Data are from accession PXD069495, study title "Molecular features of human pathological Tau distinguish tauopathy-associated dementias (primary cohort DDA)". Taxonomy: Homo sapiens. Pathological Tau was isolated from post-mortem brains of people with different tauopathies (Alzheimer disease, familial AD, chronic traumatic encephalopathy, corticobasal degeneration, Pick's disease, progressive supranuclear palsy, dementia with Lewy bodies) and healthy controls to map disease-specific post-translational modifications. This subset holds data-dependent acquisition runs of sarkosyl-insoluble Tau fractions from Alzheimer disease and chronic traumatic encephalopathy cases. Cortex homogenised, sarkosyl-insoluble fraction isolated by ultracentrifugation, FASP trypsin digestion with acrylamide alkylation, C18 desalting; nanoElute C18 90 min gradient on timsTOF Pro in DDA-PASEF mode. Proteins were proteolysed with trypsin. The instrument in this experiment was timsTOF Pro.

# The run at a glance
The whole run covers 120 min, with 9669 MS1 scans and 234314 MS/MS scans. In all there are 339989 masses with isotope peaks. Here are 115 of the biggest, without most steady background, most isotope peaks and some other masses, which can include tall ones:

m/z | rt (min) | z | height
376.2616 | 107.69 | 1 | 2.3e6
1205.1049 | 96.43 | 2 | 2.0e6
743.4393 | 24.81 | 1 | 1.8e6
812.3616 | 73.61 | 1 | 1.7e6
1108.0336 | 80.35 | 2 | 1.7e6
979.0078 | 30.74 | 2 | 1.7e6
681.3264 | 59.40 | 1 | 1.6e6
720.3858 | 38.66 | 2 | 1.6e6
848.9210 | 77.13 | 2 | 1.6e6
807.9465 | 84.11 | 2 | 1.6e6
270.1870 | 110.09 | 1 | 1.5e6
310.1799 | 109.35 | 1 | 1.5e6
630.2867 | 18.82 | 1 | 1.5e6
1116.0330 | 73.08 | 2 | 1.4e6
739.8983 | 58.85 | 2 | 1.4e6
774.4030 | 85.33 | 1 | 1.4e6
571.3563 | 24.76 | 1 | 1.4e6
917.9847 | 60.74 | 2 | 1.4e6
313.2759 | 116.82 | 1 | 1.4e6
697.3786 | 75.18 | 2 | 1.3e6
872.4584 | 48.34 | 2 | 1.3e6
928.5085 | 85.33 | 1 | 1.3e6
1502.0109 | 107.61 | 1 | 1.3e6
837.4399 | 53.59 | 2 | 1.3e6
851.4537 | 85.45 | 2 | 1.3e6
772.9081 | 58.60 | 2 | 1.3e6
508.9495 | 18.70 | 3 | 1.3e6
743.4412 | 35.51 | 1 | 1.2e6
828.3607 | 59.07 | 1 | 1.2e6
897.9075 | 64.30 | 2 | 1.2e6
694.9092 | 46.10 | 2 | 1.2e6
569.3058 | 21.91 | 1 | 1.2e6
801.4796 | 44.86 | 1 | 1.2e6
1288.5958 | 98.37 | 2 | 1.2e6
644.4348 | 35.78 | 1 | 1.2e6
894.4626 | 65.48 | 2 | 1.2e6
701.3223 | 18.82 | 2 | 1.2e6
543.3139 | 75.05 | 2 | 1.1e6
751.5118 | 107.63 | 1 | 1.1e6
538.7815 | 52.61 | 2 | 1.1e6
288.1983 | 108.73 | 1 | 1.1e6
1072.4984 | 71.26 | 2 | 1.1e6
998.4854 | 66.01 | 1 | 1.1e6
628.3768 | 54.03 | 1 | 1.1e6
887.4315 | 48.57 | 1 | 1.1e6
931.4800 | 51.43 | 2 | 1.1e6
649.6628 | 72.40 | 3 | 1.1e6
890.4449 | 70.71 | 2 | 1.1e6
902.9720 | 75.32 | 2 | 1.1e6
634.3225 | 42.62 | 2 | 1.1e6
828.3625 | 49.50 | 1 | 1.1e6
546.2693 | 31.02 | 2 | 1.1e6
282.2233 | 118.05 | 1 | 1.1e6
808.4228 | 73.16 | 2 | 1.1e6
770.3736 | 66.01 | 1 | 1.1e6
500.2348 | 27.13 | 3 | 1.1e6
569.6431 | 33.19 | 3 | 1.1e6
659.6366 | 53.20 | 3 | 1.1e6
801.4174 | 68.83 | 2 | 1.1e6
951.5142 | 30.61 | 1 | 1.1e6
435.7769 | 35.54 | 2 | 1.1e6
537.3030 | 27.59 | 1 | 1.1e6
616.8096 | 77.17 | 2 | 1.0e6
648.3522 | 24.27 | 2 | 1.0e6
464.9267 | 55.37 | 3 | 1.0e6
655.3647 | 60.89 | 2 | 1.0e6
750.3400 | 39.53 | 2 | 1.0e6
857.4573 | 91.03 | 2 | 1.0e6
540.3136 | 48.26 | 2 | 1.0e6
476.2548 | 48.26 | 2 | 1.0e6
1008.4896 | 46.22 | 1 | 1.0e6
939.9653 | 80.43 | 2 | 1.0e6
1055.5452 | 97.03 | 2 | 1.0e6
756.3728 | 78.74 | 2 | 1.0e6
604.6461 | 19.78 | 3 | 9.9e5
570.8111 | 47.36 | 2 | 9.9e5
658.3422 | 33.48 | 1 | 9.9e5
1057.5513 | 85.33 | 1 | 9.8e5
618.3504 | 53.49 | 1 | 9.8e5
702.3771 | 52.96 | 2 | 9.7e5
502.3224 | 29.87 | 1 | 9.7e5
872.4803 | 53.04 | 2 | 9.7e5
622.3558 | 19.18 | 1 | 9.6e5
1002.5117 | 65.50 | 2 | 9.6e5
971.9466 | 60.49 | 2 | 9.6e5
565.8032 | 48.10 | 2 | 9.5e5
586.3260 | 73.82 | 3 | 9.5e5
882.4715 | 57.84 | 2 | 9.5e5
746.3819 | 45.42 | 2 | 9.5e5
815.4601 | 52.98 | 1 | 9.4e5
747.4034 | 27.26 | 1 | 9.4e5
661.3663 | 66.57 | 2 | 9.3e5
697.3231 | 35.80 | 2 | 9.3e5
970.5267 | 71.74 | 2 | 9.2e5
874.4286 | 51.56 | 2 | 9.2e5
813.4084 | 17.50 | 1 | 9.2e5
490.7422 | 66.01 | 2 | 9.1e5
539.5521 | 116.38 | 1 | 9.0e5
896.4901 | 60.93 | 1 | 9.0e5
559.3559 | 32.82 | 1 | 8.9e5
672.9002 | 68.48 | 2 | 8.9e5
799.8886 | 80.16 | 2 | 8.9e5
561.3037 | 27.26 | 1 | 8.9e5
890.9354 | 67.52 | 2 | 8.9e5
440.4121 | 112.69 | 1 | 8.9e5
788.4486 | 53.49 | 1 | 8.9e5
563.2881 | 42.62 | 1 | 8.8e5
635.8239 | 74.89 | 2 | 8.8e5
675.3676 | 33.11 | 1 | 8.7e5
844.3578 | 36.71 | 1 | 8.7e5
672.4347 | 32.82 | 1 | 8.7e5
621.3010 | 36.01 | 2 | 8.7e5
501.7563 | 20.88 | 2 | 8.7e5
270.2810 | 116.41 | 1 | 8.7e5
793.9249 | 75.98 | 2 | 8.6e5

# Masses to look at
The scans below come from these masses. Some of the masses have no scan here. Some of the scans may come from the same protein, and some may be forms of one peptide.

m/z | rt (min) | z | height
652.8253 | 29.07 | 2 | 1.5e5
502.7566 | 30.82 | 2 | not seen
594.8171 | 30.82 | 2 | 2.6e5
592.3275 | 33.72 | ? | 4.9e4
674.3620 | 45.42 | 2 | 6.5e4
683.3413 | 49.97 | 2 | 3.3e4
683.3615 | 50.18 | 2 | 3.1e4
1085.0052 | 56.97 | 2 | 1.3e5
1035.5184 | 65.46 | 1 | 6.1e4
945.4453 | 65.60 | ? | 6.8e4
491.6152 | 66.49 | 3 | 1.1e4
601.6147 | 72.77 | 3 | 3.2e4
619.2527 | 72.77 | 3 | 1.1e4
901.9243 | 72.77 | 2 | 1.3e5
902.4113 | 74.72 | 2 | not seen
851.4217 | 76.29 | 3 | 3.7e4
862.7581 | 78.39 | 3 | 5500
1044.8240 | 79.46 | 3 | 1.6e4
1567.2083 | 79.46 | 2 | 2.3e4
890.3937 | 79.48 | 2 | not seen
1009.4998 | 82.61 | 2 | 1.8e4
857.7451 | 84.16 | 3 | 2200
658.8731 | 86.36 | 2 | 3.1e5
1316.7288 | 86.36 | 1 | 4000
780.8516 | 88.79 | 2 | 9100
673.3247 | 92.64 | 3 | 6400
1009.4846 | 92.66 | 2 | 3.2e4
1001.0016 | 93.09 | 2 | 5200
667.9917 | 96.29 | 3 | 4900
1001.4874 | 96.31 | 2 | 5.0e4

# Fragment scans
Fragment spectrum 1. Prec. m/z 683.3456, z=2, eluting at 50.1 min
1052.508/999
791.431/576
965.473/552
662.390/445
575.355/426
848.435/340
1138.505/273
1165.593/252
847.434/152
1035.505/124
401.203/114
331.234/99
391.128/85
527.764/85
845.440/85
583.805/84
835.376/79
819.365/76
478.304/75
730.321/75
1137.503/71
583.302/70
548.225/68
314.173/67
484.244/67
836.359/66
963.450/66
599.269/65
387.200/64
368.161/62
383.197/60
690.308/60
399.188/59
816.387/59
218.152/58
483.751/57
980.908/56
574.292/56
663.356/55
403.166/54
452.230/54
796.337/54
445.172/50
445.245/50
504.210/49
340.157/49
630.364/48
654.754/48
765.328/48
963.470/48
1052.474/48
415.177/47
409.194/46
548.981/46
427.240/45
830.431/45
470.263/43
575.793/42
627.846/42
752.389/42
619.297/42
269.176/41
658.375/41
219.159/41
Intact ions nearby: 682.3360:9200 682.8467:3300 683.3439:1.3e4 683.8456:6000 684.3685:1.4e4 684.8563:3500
Peptide call: AEISC[Propionamide]ESPFLAK
Confidence: 0.99
Annotated peaks:
  1052.51 y9
  791.43 y7
  965.47 y8
  662.39 y6
  575.36 y5
  1165.59 y10
  401.20 b4
  331.23 y3
  391.13 int SC[Propionamide]E
  583.81 y10++ M+1
  478.30 y4
  583.30 y10++
  314.17 b3
  383.20 b4-H2O
  218.15 y2
  574.29 y10-H2O++
  445.25 int SPFL
  504.21 int EISC[Propionamide]

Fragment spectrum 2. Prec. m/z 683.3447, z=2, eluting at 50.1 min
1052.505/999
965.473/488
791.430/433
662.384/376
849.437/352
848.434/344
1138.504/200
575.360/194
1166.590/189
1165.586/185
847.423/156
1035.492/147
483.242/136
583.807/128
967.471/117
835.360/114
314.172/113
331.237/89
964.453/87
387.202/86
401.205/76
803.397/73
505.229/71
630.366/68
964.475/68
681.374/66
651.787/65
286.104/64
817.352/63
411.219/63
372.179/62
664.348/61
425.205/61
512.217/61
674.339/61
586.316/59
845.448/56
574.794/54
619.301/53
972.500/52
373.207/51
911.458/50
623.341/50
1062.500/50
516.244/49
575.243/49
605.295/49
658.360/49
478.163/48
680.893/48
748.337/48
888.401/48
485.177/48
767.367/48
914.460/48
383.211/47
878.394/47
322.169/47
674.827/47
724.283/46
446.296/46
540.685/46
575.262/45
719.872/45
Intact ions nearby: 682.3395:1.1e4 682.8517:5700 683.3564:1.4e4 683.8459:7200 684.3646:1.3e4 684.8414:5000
Same precursor as scan 1 and at about the same time. Shared peaks include that scan's b4, y3, y5, y6, y7, y8, y9 and y10.
Peptide call: AEISC[Propionamide]ESPFLAK
Confidence: 0.99
Annotated peaks:
  1052.51 y9
  965.47 y8
  791.43 y7
  662.38 y6
  575.36 y5
  1166.59 y10 M+1
  1165.59 y10
  1035.49 y9-NH3
  483.24 y8++
  314.17 b3
  331.24 y3
  401.21 b4
  674.34 prec-H2O++
  574.79 y10-NH3++
  373.21 a4
  575.24 b5
  478.16 int SC[Propionamide]ES
  674.83 prec-NH3++

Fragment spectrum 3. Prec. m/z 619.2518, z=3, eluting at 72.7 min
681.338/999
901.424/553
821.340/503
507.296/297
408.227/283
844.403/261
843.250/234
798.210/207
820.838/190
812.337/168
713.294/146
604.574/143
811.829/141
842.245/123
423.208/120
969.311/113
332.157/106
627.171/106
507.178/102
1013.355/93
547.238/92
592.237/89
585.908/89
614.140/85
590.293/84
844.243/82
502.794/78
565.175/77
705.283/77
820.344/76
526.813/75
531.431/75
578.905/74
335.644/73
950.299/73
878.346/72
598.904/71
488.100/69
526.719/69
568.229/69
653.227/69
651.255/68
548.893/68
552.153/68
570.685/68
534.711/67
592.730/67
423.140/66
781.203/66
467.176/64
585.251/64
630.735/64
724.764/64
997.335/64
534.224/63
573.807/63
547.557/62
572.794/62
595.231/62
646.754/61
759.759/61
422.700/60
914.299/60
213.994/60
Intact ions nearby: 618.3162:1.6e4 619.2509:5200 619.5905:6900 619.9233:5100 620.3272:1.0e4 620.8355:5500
Peptide call: TDSQLEDLGYC[Propionamide]VFNK with an iron(III) ion in place of three protons (+52.911 Da); the site is not settled
Confidence: 0.90
Annotated peaks:
  681.34 y5
  901.42 y7
  507.30 y4
  408.23 y3
  844.40 y6
  812.34 y13-NH3++ M+1
  811.83 y13-NH3++
  842.25 b7
  820.34 y13++
  422.70 y6++

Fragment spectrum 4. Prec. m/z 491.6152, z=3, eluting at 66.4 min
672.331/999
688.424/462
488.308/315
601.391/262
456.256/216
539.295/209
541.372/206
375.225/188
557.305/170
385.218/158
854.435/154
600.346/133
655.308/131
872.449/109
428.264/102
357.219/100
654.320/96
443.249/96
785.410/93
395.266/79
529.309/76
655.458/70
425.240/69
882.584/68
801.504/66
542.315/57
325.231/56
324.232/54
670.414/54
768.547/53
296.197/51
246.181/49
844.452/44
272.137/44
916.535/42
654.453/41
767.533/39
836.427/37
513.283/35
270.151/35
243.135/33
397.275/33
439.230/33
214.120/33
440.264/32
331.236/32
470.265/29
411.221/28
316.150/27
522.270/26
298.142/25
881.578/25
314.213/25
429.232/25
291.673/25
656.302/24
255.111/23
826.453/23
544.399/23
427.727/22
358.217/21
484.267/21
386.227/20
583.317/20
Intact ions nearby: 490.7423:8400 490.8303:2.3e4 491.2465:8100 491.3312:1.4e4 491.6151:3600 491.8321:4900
Peptide call: RDLATDLSLIEVK
Confidence: 0.99
Annotated peaks:
  672.33 b6
  688.42 y6
  488.31 y4
  601.39 y5
  456.26 b4
  539.30 b5-H2O
  375.23 y3
  557.31 b5
  385.22 b3
  854.44 b8-H2O
  655.31 b6-NH3
  872.45 b8
  428.26 a4
  654.32 b6-H2O
  443.25 int SLIE
  785.41 b7
  529.31 a5
  801.50 y7
  670.41 y6-H2O
  246.18 y2
  844.45 a8
  272.14 b2
  916.54 y8
  270.15 b5-H2O++
  243.14 int IE
  439.23 b4-NH3
  316.15 int DLS
  298.14 int DLS-H2O
  429.23 int DLSL
  255.11 b2-NH3
  427.73 b8-H2O++
  484.27 b9-H2O++

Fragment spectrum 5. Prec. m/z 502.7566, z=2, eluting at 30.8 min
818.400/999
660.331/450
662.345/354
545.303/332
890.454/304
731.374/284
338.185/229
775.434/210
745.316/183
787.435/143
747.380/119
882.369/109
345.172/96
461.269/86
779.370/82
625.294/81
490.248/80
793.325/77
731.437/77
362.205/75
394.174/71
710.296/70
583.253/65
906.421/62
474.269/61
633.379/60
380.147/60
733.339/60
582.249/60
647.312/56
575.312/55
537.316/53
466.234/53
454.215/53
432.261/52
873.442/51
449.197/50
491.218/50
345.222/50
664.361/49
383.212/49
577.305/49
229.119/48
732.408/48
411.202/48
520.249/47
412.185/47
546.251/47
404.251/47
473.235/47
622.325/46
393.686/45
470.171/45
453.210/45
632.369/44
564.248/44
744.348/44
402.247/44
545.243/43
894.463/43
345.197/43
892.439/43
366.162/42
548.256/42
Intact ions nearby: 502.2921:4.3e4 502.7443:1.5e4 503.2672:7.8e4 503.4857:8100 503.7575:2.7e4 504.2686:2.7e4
Peptide call: SVSADAEVAR
Confidence: 0.99
Annotated peaks:
  818.40 y8
  660.33 y6
  545.30 y5
  731.37 y7
  345.17 b4
  474.27 y4
  345.22 y3

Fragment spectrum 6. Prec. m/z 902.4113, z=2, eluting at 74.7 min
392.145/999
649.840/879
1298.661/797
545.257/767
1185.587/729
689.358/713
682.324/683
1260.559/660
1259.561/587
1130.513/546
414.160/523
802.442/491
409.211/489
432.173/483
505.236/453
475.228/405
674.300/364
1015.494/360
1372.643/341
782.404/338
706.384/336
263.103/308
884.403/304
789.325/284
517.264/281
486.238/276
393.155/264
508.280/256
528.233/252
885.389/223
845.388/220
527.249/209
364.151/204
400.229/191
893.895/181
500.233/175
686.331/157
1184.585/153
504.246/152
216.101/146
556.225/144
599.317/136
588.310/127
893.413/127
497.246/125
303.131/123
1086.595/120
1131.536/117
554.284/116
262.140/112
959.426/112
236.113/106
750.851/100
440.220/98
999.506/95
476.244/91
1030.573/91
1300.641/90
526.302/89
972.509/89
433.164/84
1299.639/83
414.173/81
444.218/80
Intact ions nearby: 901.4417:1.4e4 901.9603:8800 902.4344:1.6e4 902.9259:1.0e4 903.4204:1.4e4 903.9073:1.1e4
Peptide call: TDSQLEDLGYC[Propionamide]VFN[Deamidated]K
Confidence: 0.98
Annotated peaks:
  545.26 b5
  682.32 y5
  1260.56 y10 M+1
  1259.56 y10
  1130.51 y9
  414.16 b4-H2O
  409.21 y3
  432.17 b4
  674.30 b6
  1015.49 y8
  1372.64 y11
  263.10 int FN[Deamidated]
  884.40 b8-H2O
  789.33 b7
  517.26 a5
  508.28 y4
  528.23 b5-NH3
  885.39 b8-NH3
  845.39 y6
  527.25 b5-H2O
  893.90 prec-NH3++
  893.41 prec-H2O++
  262.14 y2
  959.43 b9
  750.85 y12++

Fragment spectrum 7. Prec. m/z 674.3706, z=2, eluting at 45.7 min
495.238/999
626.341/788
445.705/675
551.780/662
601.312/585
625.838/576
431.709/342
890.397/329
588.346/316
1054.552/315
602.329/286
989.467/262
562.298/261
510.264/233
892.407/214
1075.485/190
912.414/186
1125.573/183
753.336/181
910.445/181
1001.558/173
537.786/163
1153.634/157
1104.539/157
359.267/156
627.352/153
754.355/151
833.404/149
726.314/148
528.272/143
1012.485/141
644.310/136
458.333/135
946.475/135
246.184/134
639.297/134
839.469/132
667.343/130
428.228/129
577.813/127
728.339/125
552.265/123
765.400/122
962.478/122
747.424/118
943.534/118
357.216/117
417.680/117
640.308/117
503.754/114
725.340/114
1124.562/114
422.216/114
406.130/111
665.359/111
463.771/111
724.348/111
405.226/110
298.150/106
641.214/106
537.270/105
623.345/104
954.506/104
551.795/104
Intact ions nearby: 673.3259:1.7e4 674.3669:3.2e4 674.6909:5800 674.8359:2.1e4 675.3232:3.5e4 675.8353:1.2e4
Peptide call: PPVTDENHVIVK
Confidence: 0.99
Annotated peaks:
  495.24 b9++
  626.34 y11++ M+1
  445.71 b8++
  551.78 b10++
  601.31 b11++
  625.84 y11++
  890.40 b8
  1054.55 y9
  989.47 b9
  510.26 b5
  753.34 b7
  1153.63 y10
  359.27 y3
  458.33 y4
  246.18 y2
  639.30 b6
  665.36 prec-H2O++

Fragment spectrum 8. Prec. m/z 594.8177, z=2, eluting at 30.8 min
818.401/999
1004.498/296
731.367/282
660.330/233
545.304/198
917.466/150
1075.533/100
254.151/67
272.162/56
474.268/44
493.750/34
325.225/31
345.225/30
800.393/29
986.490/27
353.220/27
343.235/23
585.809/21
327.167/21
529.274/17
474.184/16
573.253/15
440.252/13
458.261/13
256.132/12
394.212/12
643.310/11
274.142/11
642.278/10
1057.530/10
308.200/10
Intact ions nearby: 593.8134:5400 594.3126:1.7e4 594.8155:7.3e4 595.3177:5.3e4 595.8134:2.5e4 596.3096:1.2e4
Against scan 5, the neutral mass is about 184.12 Da heavier. Shared peaks include scan 5's y3, y4, y5, y6, y7 and y8.
Peptide call: LASVSADAEVAR
Confidence: 0.99
Annotated peaks:
  818.40 y8
  1004.50 y10
  731.37 y7
  660.33 y6
  545.30 y5
  917.47 y9
  1075.53 y11
  254.15 b3-H2O
  272.16 b3
  474.27 y4
  493.75 y10-H2O++
  345.23 y3
  800.39 y8-H2O
  986.49 y10-H2O
  353.22 b4-H2O
  585.81 prec-H2O++
  440.25 b5-H2O
  458.26 b5
  643.31 y6-NH3
  274.14 int SVS
  1057.53 y11-H2O

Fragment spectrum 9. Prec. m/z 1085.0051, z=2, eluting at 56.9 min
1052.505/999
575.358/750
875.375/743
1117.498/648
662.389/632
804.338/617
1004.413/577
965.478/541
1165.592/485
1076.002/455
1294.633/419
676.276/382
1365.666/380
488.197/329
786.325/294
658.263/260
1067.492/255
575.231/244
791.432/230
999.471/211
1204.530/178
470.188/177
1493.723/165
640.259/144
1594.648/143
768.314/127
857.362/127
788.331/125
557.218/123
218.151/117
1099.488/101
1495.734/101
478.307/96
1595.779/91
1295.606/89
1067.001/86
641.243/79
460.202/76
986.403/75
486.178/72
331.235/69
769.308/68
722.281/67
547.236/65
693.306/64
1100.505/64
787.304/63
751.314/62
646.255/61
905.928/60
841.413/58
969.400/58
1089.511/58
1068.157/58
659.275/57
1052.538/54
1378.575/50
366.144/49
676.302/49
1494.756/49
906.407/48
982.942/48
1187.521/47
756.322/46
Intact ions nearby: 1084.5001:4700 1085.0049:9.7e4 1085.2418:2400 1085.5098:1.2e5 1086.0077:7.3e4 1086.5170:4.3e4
Compared with scan 1, this peptide measures about 803.32 Da heavier. Recurring here: scan 1's y3, y4, y5, y6, y7, y8, y9 and y10. Moved by the same mass: scan 1's b3 to 1117.50 (b11 here), b4 to 1204.53 (b12 here).
Peptide call: ATGEESTQAEISC[Propionamide]ESPFLAK
Confidence: 0.99
Annotated peaks:
  1052.51 y9
  575.36 y5
  875.38 b9
  1117.50 b11
  662.39 y6
  804.34 b8
  1004.41 b10
  965.48 y8
  1165.59 y10
  1076.00 prec-H2O++
  1294.63 y11
  676.28 b7
  1365.67 y12
  488.20 b5
  786.33 b8-H2O
  658.26 b7-H2O
  575.23 b6
  791.43 y7
  1204.53 b12
  470.19 b5-H2O
  1493.72 y13
  1594.65 b15
  857.36 b9-H2O
  557.22 b6-H2O
  218.15 y2
  1099.49 b11-H2O
  478.31 y4
  460.20 a5
  986.40 b10-H2O
  331.24 y3
  547.24 a6
  787.30 b8-NH3
  905.93 y16++
  841.41 y15++
  1089.51 a11
  1378.58 b13
  1187.52 b12-NH3

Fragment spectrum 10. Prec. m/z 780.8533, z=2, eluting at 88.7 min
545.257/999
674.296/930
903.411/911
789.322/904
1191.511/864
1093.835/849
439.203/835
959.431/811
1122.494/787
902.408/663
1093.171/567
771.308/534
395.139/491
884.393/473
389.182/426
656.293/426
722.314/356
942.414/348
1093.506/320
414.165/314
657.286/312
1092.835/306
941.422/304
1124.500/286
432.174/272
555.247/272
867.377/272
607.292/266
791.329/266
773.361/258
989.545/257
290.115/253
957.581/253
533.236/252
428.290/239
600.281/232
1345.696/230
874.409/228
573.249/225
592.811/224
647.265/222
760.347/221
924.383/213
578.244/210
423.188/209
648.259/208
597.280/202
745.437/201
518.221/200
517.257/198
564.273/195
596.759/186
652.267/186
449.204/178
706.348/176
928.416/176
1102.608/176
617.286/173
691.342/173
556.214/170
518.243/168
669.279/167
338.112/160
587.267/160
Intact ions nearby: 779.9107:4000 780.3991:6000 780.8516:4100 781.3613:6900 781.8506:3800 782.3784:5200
Compared with scan 6, this peptide measures about 243.12 Da lighter. Shared peaks include that scan's b4, b5, b6, b7 and b9. Shifted by that mass: that scan's y5 to 439.20 (y3 here).
Peptide call: TDSQLEDLGYC[Propionamide]VF
Confidence: 0.99
Annotated peaks:
  545.26 b5
  674.30 b6
  789.32 b7
  439.20 y3
  959.43 b9
  1122.49 b10
  902.41 b8
  771.31 b7-H2O
  395.14 int GYC[Propionamide]
  884.39 b8-H2O
  656.29 b6-H2O
  942.41 b9-NH3
  414.17 b4-H2O
  941.42 b9-H2O
  432.17 b4
  874.41 a8
  449.20 int DLGY

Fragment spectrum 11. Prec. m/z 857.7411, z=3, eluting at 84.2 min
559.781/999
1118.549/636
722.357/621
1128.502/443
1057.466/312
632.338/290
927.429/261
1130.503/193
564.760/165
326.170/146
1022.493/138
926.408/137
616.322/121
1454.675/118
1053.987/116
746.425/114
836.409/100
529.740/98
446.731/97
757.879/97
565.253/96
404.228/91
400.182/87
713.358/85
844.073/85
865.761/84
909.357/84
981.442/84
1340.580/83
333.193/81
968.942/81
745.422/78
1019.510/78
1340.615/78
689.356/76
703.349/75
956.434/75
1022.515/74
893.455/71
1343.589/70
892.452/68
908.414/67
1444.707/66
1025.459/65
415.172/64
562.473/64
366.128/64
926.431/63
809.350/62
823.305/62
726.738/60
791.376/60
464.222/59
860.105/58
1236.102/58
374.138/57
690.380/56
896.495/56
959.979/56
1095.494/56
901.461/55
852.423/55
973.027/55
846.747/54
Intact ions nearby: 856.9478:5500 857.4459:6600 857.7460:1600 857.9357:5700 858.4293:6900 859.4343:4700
Peptide call: DFYKN[Deamidated]GTVMAPDLPEM[Oxidation]LDLAGTR
Confidence: 0.80
Annotated peaks:
  559.78 y10++
  1118.55 y10
  722.36 y13++
  1128.50 b10
  1057.47 b9
  632.34 y6
  564.76 b10++
  326.17 int PDL
  616.32 y11++
  836.41 prec-CH4SO+++
  446.73 y8++
  757.88 y14++
  404.23 y4
  713.36 y13-H2O++
  1340.58 b12
  333.19 y3
  745.42 y7
  893.46 y8 M+1
  892.45 y8
  908.41 b8-H2O
  926.43 b8
  809.35 b7-H2O
  374.14 int PEM[Oxidation]

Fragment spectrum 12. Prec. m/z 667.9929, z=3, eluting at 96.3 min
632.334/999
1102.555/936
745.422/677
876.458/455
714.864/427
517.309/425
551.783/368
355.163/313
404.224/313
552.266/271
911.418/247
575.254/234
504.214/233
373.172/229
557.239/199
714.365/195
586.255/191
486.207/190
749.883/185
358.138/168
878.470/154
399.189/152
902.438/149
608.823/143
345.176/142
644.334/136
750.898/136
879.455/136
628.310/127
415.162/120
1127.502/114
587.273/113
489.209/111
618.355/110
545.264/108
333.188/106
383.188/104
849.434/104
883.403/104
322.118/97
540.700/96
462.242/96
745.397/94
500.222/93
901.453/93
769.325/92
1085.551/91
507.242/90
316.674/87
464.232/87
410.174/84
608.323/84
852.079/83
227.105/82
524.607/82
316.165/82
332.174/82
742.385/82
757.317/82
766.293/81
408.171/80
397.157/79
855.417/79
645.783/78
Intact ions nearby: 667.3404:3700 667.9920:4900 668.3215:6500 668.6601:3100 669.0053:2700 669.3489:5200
Peptide call: N[Deamidated]GTVMAPDLPEMLDLAGTR
Confidence: 0.98
Annotated peaks:
  632.33 y6
  1102.56 y10
  745.42 y7
  876.46 y8
  517.31 y5
  551.78 y10++
  355.16 b4-H2O
  404.22 y4
  552.27 int PDLPE
  575.25 b6
  504.21 b5
  373.17 b4
  557.24 b6-H2O
  714.37 y13++
  586.26 int PEMLD
  486.21 b5-H2O
  749.88 y14++
  345.18 a4
  415.16 int MAPD
  333.19 y3
  769.33 b8-H2O
  316.67 y6++
  608.32 y11++
  227.11 int PE
  316.17 y3-NH3

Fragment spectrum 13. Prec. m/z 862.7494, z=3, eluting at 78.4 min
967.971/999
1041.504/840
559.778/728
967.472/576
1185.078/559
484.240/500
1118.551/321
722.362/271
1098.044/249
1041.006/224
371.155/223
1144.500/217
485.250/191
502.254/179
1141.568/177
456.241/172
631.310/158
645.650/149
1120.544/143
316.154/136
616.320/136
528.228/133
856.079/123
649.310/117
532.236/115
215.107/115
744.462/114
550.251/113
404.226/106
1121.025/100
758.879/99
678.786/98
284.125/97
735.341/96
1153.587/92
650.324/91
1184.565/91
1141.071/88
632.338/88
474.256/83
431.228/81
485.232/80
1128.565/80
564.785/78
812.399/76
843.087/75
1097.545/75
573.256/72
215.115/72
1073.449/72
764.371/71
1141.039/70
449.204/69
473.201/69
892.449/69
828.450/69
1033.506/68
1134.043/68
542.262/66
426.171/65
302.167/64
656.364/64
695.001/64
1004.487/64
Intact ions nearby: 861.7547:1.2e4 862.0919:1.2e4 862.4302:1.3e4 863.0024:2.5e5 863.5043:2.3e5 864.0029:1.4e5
Peptide call: DFYKNGTVM[Oxidation]APDLPEM[Oxidation]LDLAGTR
Confidence: 0.90
Annotated peaks:
  559.78 y10++
  1118.55 y10
  722.36 y13++
  502.25 y9-H2O++
  616.32 y11++
  528.23 b9-NH3++
  404.23 y4
  632.34 y6
  892.45 y8
  426.17 b3
  1004.49 y9-NH3

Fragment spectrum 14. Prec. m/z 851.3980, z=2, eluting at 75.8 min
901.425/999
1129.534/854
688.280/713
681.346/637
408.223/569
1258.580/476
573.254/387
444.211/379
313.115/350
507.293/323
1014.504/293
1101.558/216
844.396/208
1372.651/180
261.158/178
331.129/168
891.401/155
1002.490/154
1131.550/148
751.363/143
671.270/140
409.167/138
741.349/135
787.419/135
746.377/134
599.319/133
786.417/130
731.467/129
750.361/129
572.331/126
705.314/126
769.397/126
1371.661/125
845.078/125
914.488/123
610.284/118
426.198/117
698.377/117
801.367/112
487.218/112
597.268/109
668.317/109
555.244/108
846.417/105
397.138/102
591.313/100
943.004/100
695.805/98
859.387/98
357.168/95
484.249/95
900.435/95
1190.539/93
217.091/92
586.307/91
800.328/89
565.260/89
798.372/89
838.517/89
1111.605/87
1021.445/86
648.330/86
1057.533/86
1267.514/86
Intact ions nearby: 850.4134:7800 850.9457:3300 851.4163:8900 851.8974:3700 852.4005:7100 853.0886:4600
Compared with scan 3, this peptide measures about 153.95 Da lighter. Shared peaks include that scan's y3, y4, y5, y6 and y7. Shifted by that mass: scan 3's b7 to 688.28 (b6 here).
Peptide call: DSQLEDLGYC[Propionamide]VFNK
Confidence: 0.99
Annotated peaks:
  901.43 y7
  1129.53 y9
  688.28 b6
  681.35 y5
  408.22 y3
  1258.58 y10
  573.25 b5
  444.21 b4
  313.12 b3-H2O
  507.29 y4
  1014.50 y8
  844.40 y6
  261.16 y2
  331.13 b3
  741.35 y12-H2O++
  750.36 y12++
  1371.66 y11
  426.20 b4-H2O
  801.37 b7
  555.24 b5-H2O
  1021.45 b9

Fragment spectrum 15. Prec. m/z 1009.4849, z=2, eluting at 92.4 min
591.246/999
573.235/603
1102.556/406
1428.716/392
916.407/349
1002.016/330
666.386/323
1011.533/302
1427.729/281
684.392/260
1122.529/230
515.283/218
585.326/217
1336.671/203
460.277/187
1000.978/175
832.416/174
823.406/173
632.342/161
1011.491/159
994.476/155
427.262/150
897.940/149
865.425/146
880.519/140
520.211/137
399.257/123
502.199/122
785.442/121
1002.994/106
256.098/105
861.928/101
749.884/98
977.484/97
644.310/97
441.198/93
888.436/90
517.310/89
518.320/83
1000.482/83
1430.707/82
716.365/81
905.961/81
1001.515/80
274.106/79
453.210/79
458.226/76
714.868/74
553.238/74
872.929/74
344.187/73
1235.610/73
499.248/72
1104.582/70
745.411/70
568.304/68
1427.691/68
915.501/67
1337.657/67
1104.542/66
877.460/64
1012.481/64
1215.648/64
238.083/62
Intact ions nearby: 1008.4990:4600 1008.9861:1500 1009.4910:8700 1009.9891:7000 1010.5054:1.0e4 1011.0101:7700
Against scan 12, this peptide measures about 16.00 Da heavier. Shared peaks include that scan's y5, y6, y7, y10 and y14++. Shifted by that mass: that scan's b5 to 520.21, b6 to 591.25.
Peptide call: N[Deamidated]GTVM[Oxidation]APDLPEMLDLAGTR
Confidence: 0.99
Annotated peaks:
  591.25 b6
  573.24 b6-H2O
  1102.56 y10
  916.41 b9
  1427.73 y13
  1000.98 prec-NH3++
  823.41 y15++
  632.34 y6
  520.21 b5
  502.20 b5-H2O
  749.88 y14++
  977.48 prec-CH4SO++
  517.31 y5
  1000.48 prec-H2O++
  274.11 b3
  872.93 y16++
  745.41 y7
  1215.65 y11

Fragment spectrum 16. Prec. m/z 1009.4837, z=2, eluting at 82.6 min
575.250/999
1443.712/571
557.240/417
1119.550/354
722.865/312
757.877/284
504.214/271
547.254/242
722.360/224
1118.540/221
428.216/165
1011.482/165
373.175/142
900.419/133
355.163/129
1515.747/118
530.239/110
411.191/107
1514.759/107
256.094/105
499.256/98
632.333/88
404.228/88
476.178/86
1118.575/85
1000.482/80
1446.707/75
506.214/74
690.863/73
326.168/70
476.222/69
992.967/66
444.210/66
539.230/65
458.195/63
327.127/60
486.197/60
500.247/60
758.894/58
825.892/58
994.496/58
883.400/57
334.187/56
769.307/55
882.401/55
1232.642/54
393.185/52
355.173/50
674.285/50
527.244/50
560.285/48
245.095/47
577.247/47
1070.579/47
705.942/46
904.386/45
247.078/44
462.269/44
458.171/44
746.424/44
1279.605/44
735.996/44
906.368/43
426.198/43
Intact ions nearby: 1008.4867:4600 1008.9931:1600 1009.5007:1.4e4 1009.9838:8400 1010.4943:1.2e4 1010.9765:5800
Relative to scan 12, this peptide measures about 16.00 Da heavier. Shared peaks include scan 12's b4, b5, b6, y4 and y6. Moved by the same mass, divided by the ion's charge: that scan's y10 to 1118.54, y13++ to 722.36, y14++ to 757.88.
Peptide call: N[Deamidated]GTVMAPDLPEM[Oxidation]LDLAGTR
Confidence: 0.85
Could also be: N[Deamidated]GTVMAPDLP[Oxidation]EMLDLAGTR (prob. 0.05)
Same sequence; the site is what is uncertain.
Annotated peaks (first sequence):
  575.25 b6
  1443.71 y13
  557.24 b6-H2O
  722.87 y13++ M+1
  757.88 y14++
  504.21 b5
  547.25 a6
  722.36 y13++
  1118.54 y10
  373.18 b4
  900.42 b9
  355.16 b4-H2O
  1514.76 y14
  256.09 b3-H2O
  632.33 y6
  404.23 y4
  1000.48 prec-H2O++
  486.20 b5-H2O
  883.40 b9-NH3
  769.31 b8-H2O
  882.40 b9-H2O

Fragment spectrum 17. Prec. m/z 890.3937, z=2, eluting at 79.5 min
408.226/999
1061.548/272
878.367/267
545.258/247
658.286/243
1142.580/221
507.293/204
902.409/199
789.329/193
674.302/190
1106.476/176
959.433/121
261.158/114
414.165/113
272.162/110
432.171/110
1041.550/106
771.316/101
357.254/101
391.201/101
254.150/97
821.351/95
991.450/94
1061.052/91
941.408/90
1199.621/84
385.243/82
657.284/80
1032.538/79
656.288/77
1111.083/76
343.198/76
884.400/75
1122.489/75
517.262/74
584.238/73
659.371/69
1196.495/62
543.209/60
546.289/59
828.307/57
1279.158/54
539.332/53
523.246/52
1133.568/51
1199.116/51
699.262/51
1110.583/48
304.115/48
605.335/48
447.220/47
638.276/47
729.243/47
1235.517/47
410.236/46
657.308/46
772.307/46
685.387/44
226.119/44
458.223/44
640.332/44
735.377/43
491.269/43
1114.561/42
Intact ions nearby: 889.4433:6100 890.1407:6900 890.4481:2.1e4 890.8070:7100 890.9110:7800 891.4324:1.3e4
Compared with scan 6, this peptide measures about 24.04 Da lighter. Recurring here: scan 6's b4, b5, b6, b7 and b9. Shifted by that mass: scan 6's y5 to 658.29, y6 to 821.35, y8 to 991.45, y9 to 1106.48, y10 to 1235.52.
Peptide call: TDSQLEDLGYC[Trioxidation]VFNK
Confidence: 0.90
Annotated peaks:
  408.23 y3
  878.37 y7
  545.26 b5
  658.29 y5
  507.29 y4
  902.41 b8
  789.33 b7
  674.30 b6
  1106.48 y9
  959.43 b9
  261.16 y2
  414.17 b4-H2O
  432.17 b4
  771.32 b7-H2O
  391.20 y3-NH3
  821.35 y6
  991.45 y8
  941.41 b9-H2O
  657.28 b6-NH3
  656.29 b6-H2O
  884.40 b8-H2O
  1122.49 b10
  517.26 a5
  304.12 b3
  1235.52 y10
  772.31 b7-NH3
  458.22 int SQLE

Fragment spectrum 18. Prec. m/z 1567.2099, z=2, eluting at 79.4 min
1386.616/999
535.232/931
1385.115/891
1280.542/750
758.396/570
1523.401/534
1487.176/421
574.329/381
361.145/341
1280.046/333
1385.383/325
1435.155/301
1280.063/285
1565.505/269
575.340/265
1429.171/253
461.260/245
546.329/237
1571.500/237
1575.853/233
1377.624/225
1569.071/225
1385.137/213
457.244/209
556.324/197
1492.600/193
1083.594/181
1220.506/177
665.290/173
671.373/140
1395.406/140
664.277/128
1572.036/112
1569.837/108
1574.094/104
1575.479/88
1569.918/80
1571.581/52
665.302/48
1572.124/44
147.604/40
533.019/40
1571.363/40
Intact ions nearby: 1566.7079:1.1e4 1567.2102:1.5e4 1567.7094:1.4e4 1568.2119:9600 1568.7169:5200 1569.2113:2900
Peptide call: YTVPLPSPVQDSENLSGESGTFYEGTDDK isolated at M+1
Confidence: 0.55
Could also be: YTVPLPSPVQDSEN[Deamidated]LSGESGTFYEGTDDK (prob. 0.30); YTVPLPSPVQ[Deamidated]DSENLSGESGTFYEGTDDK (prob. 0.05)
Annotated peaks (first sequence):
  535.23 y5
  1385.12 y26++
  1280.54 y24++ M+1
  758.40 b7
  1280.05 y24++
  1492.60 y14
  671.37 b6
  664.28 y6

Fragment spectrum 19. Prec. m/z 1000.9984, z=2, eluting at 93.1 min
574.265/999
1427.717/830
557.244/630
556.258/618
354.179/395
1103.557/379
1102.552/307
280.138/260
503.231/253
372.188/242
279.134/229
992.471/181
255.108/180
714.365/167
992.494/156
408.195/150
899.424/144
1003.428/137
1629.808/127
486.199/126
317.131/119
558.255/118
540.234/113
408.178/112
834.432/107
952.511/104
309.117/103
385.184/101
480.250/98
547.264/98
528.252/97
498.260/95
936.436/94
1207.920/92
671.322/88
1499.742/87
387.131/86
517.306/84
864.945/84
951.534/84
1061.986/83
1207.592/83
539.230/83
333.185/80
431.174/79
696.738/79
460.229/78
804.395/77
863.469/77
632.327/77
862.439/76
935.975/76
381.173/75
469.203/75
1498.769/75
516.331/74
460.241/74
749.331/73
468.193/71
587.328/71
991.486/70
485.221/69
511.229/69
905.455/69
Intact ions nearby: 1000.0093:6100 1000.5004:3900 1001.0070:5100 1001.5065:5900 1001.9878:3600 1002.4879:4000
Relative to scan 12, the neutral mass is about 0.97 Da lighter. The peaks in common include that scan's y3, y5, y6, y10 and y13++. Moved by the same mass: that scan's b4 to 372.19, b5 to 503.23, b6 to 574.27.
Peptide call: NGTVMAPDLPEMLDLAGTR
Confidence: 0.99
Annotated peaks:
  574.27 b6
  1427.72 y13
  557.24 b6-NH3
  556.26 b6-H2O
  354.18 b4-H2O
  1103.56 y10 M+1
  1102.55 y10
  503.23 b5
  372.19 b4
  992.47 prec-NH3++
  255.11 b3-H2O
  714.37 y13++
  899.42 b9
  1629.81 y15
  486.20 b5-NH3
  671.32 b7
  517.31 y5
  864.95 y16++
  333.19 y3
  632.33 y6
  1498.77 y14
  485.22 b5-H2O

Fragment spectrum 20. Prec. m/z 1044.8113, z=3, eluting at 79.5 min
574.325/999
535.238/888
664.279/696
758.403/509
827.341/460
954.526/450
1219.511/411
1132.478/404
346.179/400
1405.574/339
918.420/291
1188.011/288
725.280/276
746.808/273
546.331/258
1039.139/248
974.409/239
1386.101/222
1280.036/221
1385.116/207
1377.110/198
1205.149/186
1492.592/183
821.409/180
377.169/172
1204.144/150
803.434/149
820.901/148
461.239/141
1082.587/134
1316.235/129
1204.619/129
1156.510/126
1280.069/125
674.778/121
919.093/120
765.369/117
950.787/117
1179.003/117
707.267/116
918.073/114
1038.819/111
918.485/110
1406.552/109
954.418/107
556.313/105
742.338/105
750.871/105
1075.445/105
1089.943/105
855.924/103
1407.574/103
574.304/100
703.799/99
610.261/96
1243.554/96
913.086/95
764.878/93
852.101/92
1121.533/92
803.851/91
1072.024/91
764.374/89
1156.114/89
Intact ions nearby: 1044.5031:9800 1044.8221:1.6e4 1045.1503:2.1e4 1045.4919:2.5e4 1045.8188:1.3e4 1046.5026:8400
Peptide call: YTVPLPSPVQDSENLSGESGTFYEGTDDK
Confidence: 0.99
Annotated peaks:
  574.33 b5
  535.24 y5
  664.28 y6
  758.40 b7
  827.34 y7
  954.53 b9
  1219.51 y11
  1132.48 y10
  346.18 b3-H2O
  1405.57 y13
  1188.01 y22++
  746.81 y14++
  546.33 a5
  1039.14 prec-NH3+++
  974.41 y8
  1385.12 y26++
  1492.59 y14
  377.17 y3
  461.24 b4
  1082.59 b10
  1280.07 y24++
  674.78 y12++
  1179.00 y22-H2O++
  1038.82 prec-H2O+++
  556.31 b5-H2O
  1075.45 y9
  1089.94 y20++
  610.26 y11++

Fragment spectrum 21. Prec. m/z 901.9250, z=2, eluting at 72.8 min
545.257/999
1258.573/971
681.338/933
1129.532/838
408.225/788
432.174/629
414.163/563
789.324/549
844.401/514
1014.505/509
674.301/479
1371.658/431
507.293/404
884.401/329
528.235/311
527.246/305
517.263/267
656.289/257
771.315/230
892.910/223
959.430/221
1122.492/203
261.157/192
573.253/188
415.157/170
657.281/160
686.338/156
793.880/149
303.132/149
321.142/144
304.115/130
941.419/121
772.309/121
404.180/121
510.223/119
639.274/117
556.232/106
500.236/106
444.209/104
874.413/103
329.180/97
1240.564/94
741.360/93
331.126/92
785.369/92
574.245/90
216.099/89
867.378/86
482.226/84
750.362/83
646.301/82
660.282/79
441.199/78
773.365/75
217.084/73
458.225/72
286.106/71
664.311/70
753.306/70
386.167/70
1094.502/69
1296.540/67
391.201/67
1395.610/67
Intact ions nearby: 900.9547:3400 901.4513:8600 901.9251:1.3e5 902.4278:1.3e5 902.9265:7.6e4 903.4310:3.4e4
Compared with scan 6, this peptide measures about 0.97 Da lighter. Shared peaks include scan 6's b4, b5, b6, b7 and b9. Shifted by that mass: scan 6's y5 to 681.34, y6 to 844.40, y8 to 1014.51, y9 to 1129.53, y10 to 1258.57.
Peptide call: TDSQLEDLGYC[Propionamide]VFNK
Confidence: 0.99
Annotated peaks:
  545.26 b5
  1258.57 y10
  681.34 y5
  1129.53 y9
  408.23 y3
  432.17 b4
  414.16 b4-H2O
  789.32 b7
  844.40 y6
  1014.51 y8
  674.30 b6
  1371.66 y11
  507.29 y4
  884.40 b8-H2O
  528.24 b5-NH3
  527.25 b5-H2O
  517.26 a5
  656.29 b6-H2O
  771.32 b7-H2O
  892.91 prec-H2O++
  959.43 b9
  1122.49 b10
  261.16 y2
  657.28 b6-NH3
  686.34 y11++
  793.88 y13++
  304.12 b3
  941.42 b9-H2O
  772.31 b7-NH3
  404.18 a4
  444.21 int DSQL
  329.18 int SQL
  1240.56 y10-H2O
  741.36 y12-H2O++
  331.13 int DSQ
  785.37 y13-NH3++
  216.10 int SQ
  750.36 y12++
  646.30 a6
  217.08 b2
  458.23 int SQLE
  286.11 b3-H2O
  664.31 y5-NH3
  1094.50 a10
  1296.54 b11
  391.20 y3-NH3
  1395.61 b12

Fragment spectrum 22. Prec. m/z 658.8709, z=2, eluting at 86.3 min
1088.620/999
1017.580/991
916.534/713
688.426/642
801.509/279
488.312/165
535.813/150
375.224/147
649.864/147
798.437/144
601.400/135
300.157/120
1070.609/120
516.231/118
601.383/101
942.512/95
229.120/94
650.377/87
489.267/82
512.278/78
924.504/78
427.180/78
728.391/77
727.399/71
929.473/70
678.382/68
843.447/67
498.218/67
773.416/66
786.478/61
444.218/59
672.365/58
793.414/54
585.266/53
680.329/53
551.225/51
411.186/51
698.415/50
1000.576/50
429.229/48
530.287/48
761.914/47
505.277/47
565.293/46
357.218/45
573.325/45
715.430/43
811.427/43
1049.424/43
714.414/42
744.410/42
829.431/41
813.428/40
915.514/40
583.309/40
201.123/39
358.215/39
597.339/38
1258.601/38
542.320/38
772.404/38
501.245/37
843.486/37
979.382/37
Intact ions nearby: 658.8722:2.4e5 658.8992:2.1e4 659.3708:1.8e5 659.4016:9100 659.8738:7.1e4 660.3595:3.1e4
Against scan 4, the neutral mass is about 156.10 Da lighter. Shared peaks include that scan's y3, y4, y5, y6, y7 and y8. Moved by the same mass: that scan's b3 to 229.12 (b2 here), b4 to 300.16 (b3 here), b6 to 516.23 (b5 here).
Peptide call: DLATDLSLIEVK
Confidence: 0.99
Annotated peaks:
  1088.62 y10
  1017.58 y9
  916.53 y8
  688.43 y6
  801.51 y7
  488.31 y4
  535.81 y10-H2O++
  375.22 y3
  649.86 prec-H2O++
  601.40 y5
  300.16 b3
  1070.61 y10-H2O
  516.23 b5
  942.51 b9
  229.12 b2
  924.50 b9-H2O
  498.22 b5-H2O
  357.22 y3-H2O
  811.43 b8-H2O
  829.43 b8
  201.12 a2
Likely interfering peptide: KIEDLGAAMEEALILDNK (3+), giving y4 489.27, b7 727.40, y7 786.48, b8 798.44, y8 915.51, b9 929.47, b12 1258.60

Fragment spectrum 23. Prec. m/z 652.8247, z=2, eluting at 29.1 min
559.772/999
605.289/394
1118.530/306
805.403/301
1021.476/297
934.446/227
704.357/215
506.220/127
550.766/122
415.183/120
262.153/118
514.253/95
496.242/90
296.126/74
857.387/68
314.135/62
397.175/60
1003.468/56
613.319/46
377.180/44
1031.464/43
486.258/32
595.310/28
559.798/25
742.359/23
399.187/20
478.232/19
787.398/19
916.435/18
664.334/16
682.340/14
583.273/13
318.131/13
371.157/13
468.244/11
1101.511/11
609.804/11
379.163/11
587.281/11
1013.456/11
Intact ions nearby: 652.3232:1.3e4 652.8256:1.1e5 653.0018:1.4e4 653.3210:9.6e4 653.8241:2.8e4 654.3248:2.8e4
Peptide call: SVPSETVVEDSR
Confidence: 0.99
Annotated peaks:
  559.77 y10++
  605.29 y5
  1118.53 y10
  805.40 y7
  1021.48 y9
  934.45 y8
  704.36 y6
  506.22 y4
  550.77 y10-H2O++
  415.18 int PSET
  262.15 y2
  514.25 int PSETV
  296.13 int PSE-H2O
  314.14 int PSE
  1003.47 y9-H2O
  613.32 int PSETVV
  377.18 y3
  787.40 y7-H2O
  916.44 y8-H2O
  682.34 b7-H2O
  583.27 b6-H2O
  318.13 int SET
  1101.51 y10-NH3
  587.28 y5-H2O

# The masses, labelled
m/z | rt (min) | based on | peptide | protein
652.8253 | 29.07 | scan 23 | SVPSETVVEDSR | MAP2
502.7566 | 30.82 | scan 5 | SVSADAEVAR | MAP2
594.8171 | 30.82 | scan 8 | LASVSADAEVAR | MAP2
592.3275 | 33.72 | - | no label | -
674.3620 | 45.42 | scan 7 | PPVTDENHVIVK | MAP2
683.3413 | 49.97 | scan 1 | AEISC[Propionamide]ESPFLAK | MAP2
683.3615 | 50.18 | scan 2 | AEISC[Propionamide]ESPFLAK | MAP2
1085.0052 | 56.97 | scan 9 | ATGEESTQAEISC[Propionamide]ESPFLAK | MAP2
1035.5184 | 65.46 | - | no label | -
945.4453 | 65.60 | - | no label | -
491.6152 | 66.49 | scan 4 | RDLATDLSLIEVK | MAP2
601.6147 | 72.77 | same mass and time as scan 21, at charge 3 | TDSQLEDLGYC[Propionamide]VFNK | MAP2
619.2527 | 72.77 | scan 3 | TDSQLEDLGYC[Propionamide]VFNK and an iron(III) ion in place of three protons (+52.911 Da), position not fixed by the fragments | MAP2
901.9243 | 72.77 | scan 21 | TDSQLEDLGYC[Propionamide]VFNK | MAP2
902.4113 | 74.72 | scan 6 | TDSQLEDLGYC[Propionamide]VFN[Deamidated]K | MAP2
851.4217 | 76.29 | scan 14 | DSQLEDLGYC[Propionamide]VFNK | MAP2
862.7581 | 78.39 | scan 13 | DFYKNGTVM[Oxidation]APDLPEM[Oxidation]LDLAGTR | MAP2
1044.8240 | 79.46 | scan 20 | YTVPLPSPVQDSENLSGESGTFYEGTDDK | MAP2
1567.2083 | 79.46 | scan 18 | YTVPLPSPVQDSENLSGESGTFYEGTDDK isolated at M+1 (modification uncertain) | MAP2
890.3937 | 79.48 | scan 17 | TDSQLEDLGYC[Trioxidation]VFNK | MAP2
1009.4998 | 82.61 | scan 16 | N[Deamidated]GTVMAPDLPEM[Oxidation]LDLAGTR (site uncertain) | MAP2
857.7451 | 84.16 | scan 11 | DFYKN[Deamidated]GTVMAPDLPEM[Oxidation]LDLAGTR (uncertain) | MAP2, if the peptide is right
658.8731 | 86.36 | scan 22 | DLATDLSLIEVK | MAP2
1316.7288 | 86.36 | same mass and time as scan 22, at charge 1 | DLATDLSLIEVK | MAP2
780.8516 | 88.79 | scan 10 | TDSQLEDLGYC[Propionamide]VF | MAP2
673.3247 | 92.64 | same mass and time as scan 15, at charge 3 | N[Deamidated]GTVM[Oxidation]APDLPEMLDLAGTR | MAP2
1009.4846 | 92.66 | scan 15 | N[Deamidated]GTVM[Oxidation]APDLPEMLDLAGTR | MAP2
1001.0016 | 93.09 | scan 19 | NGTVMAPDLPEMLDLAGTR | MAP2
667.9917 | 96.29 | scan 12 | N[Deamidated]GTVMAPDLPEMLDLAGTR | MAP2
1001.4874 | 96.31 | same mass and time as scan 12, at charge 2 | N[Deamidated]GTVMAPDLPEMLDLAGTR | MAP2

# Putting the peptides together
- Scans 1, 2, 3, 4, 5, 6, 7, 8, 9, 10, 12, 13, 14, 15, 16, 17, 18, 19, 20, 21, 22 and 23: 14 peptides of Microtubule-associated protein 2 (MAP2, P11137). These scans cover residues 774-816, 819-830, 833-844, 848-903 and 906-918 of its 1827 residues. Scan 11 may belong here too.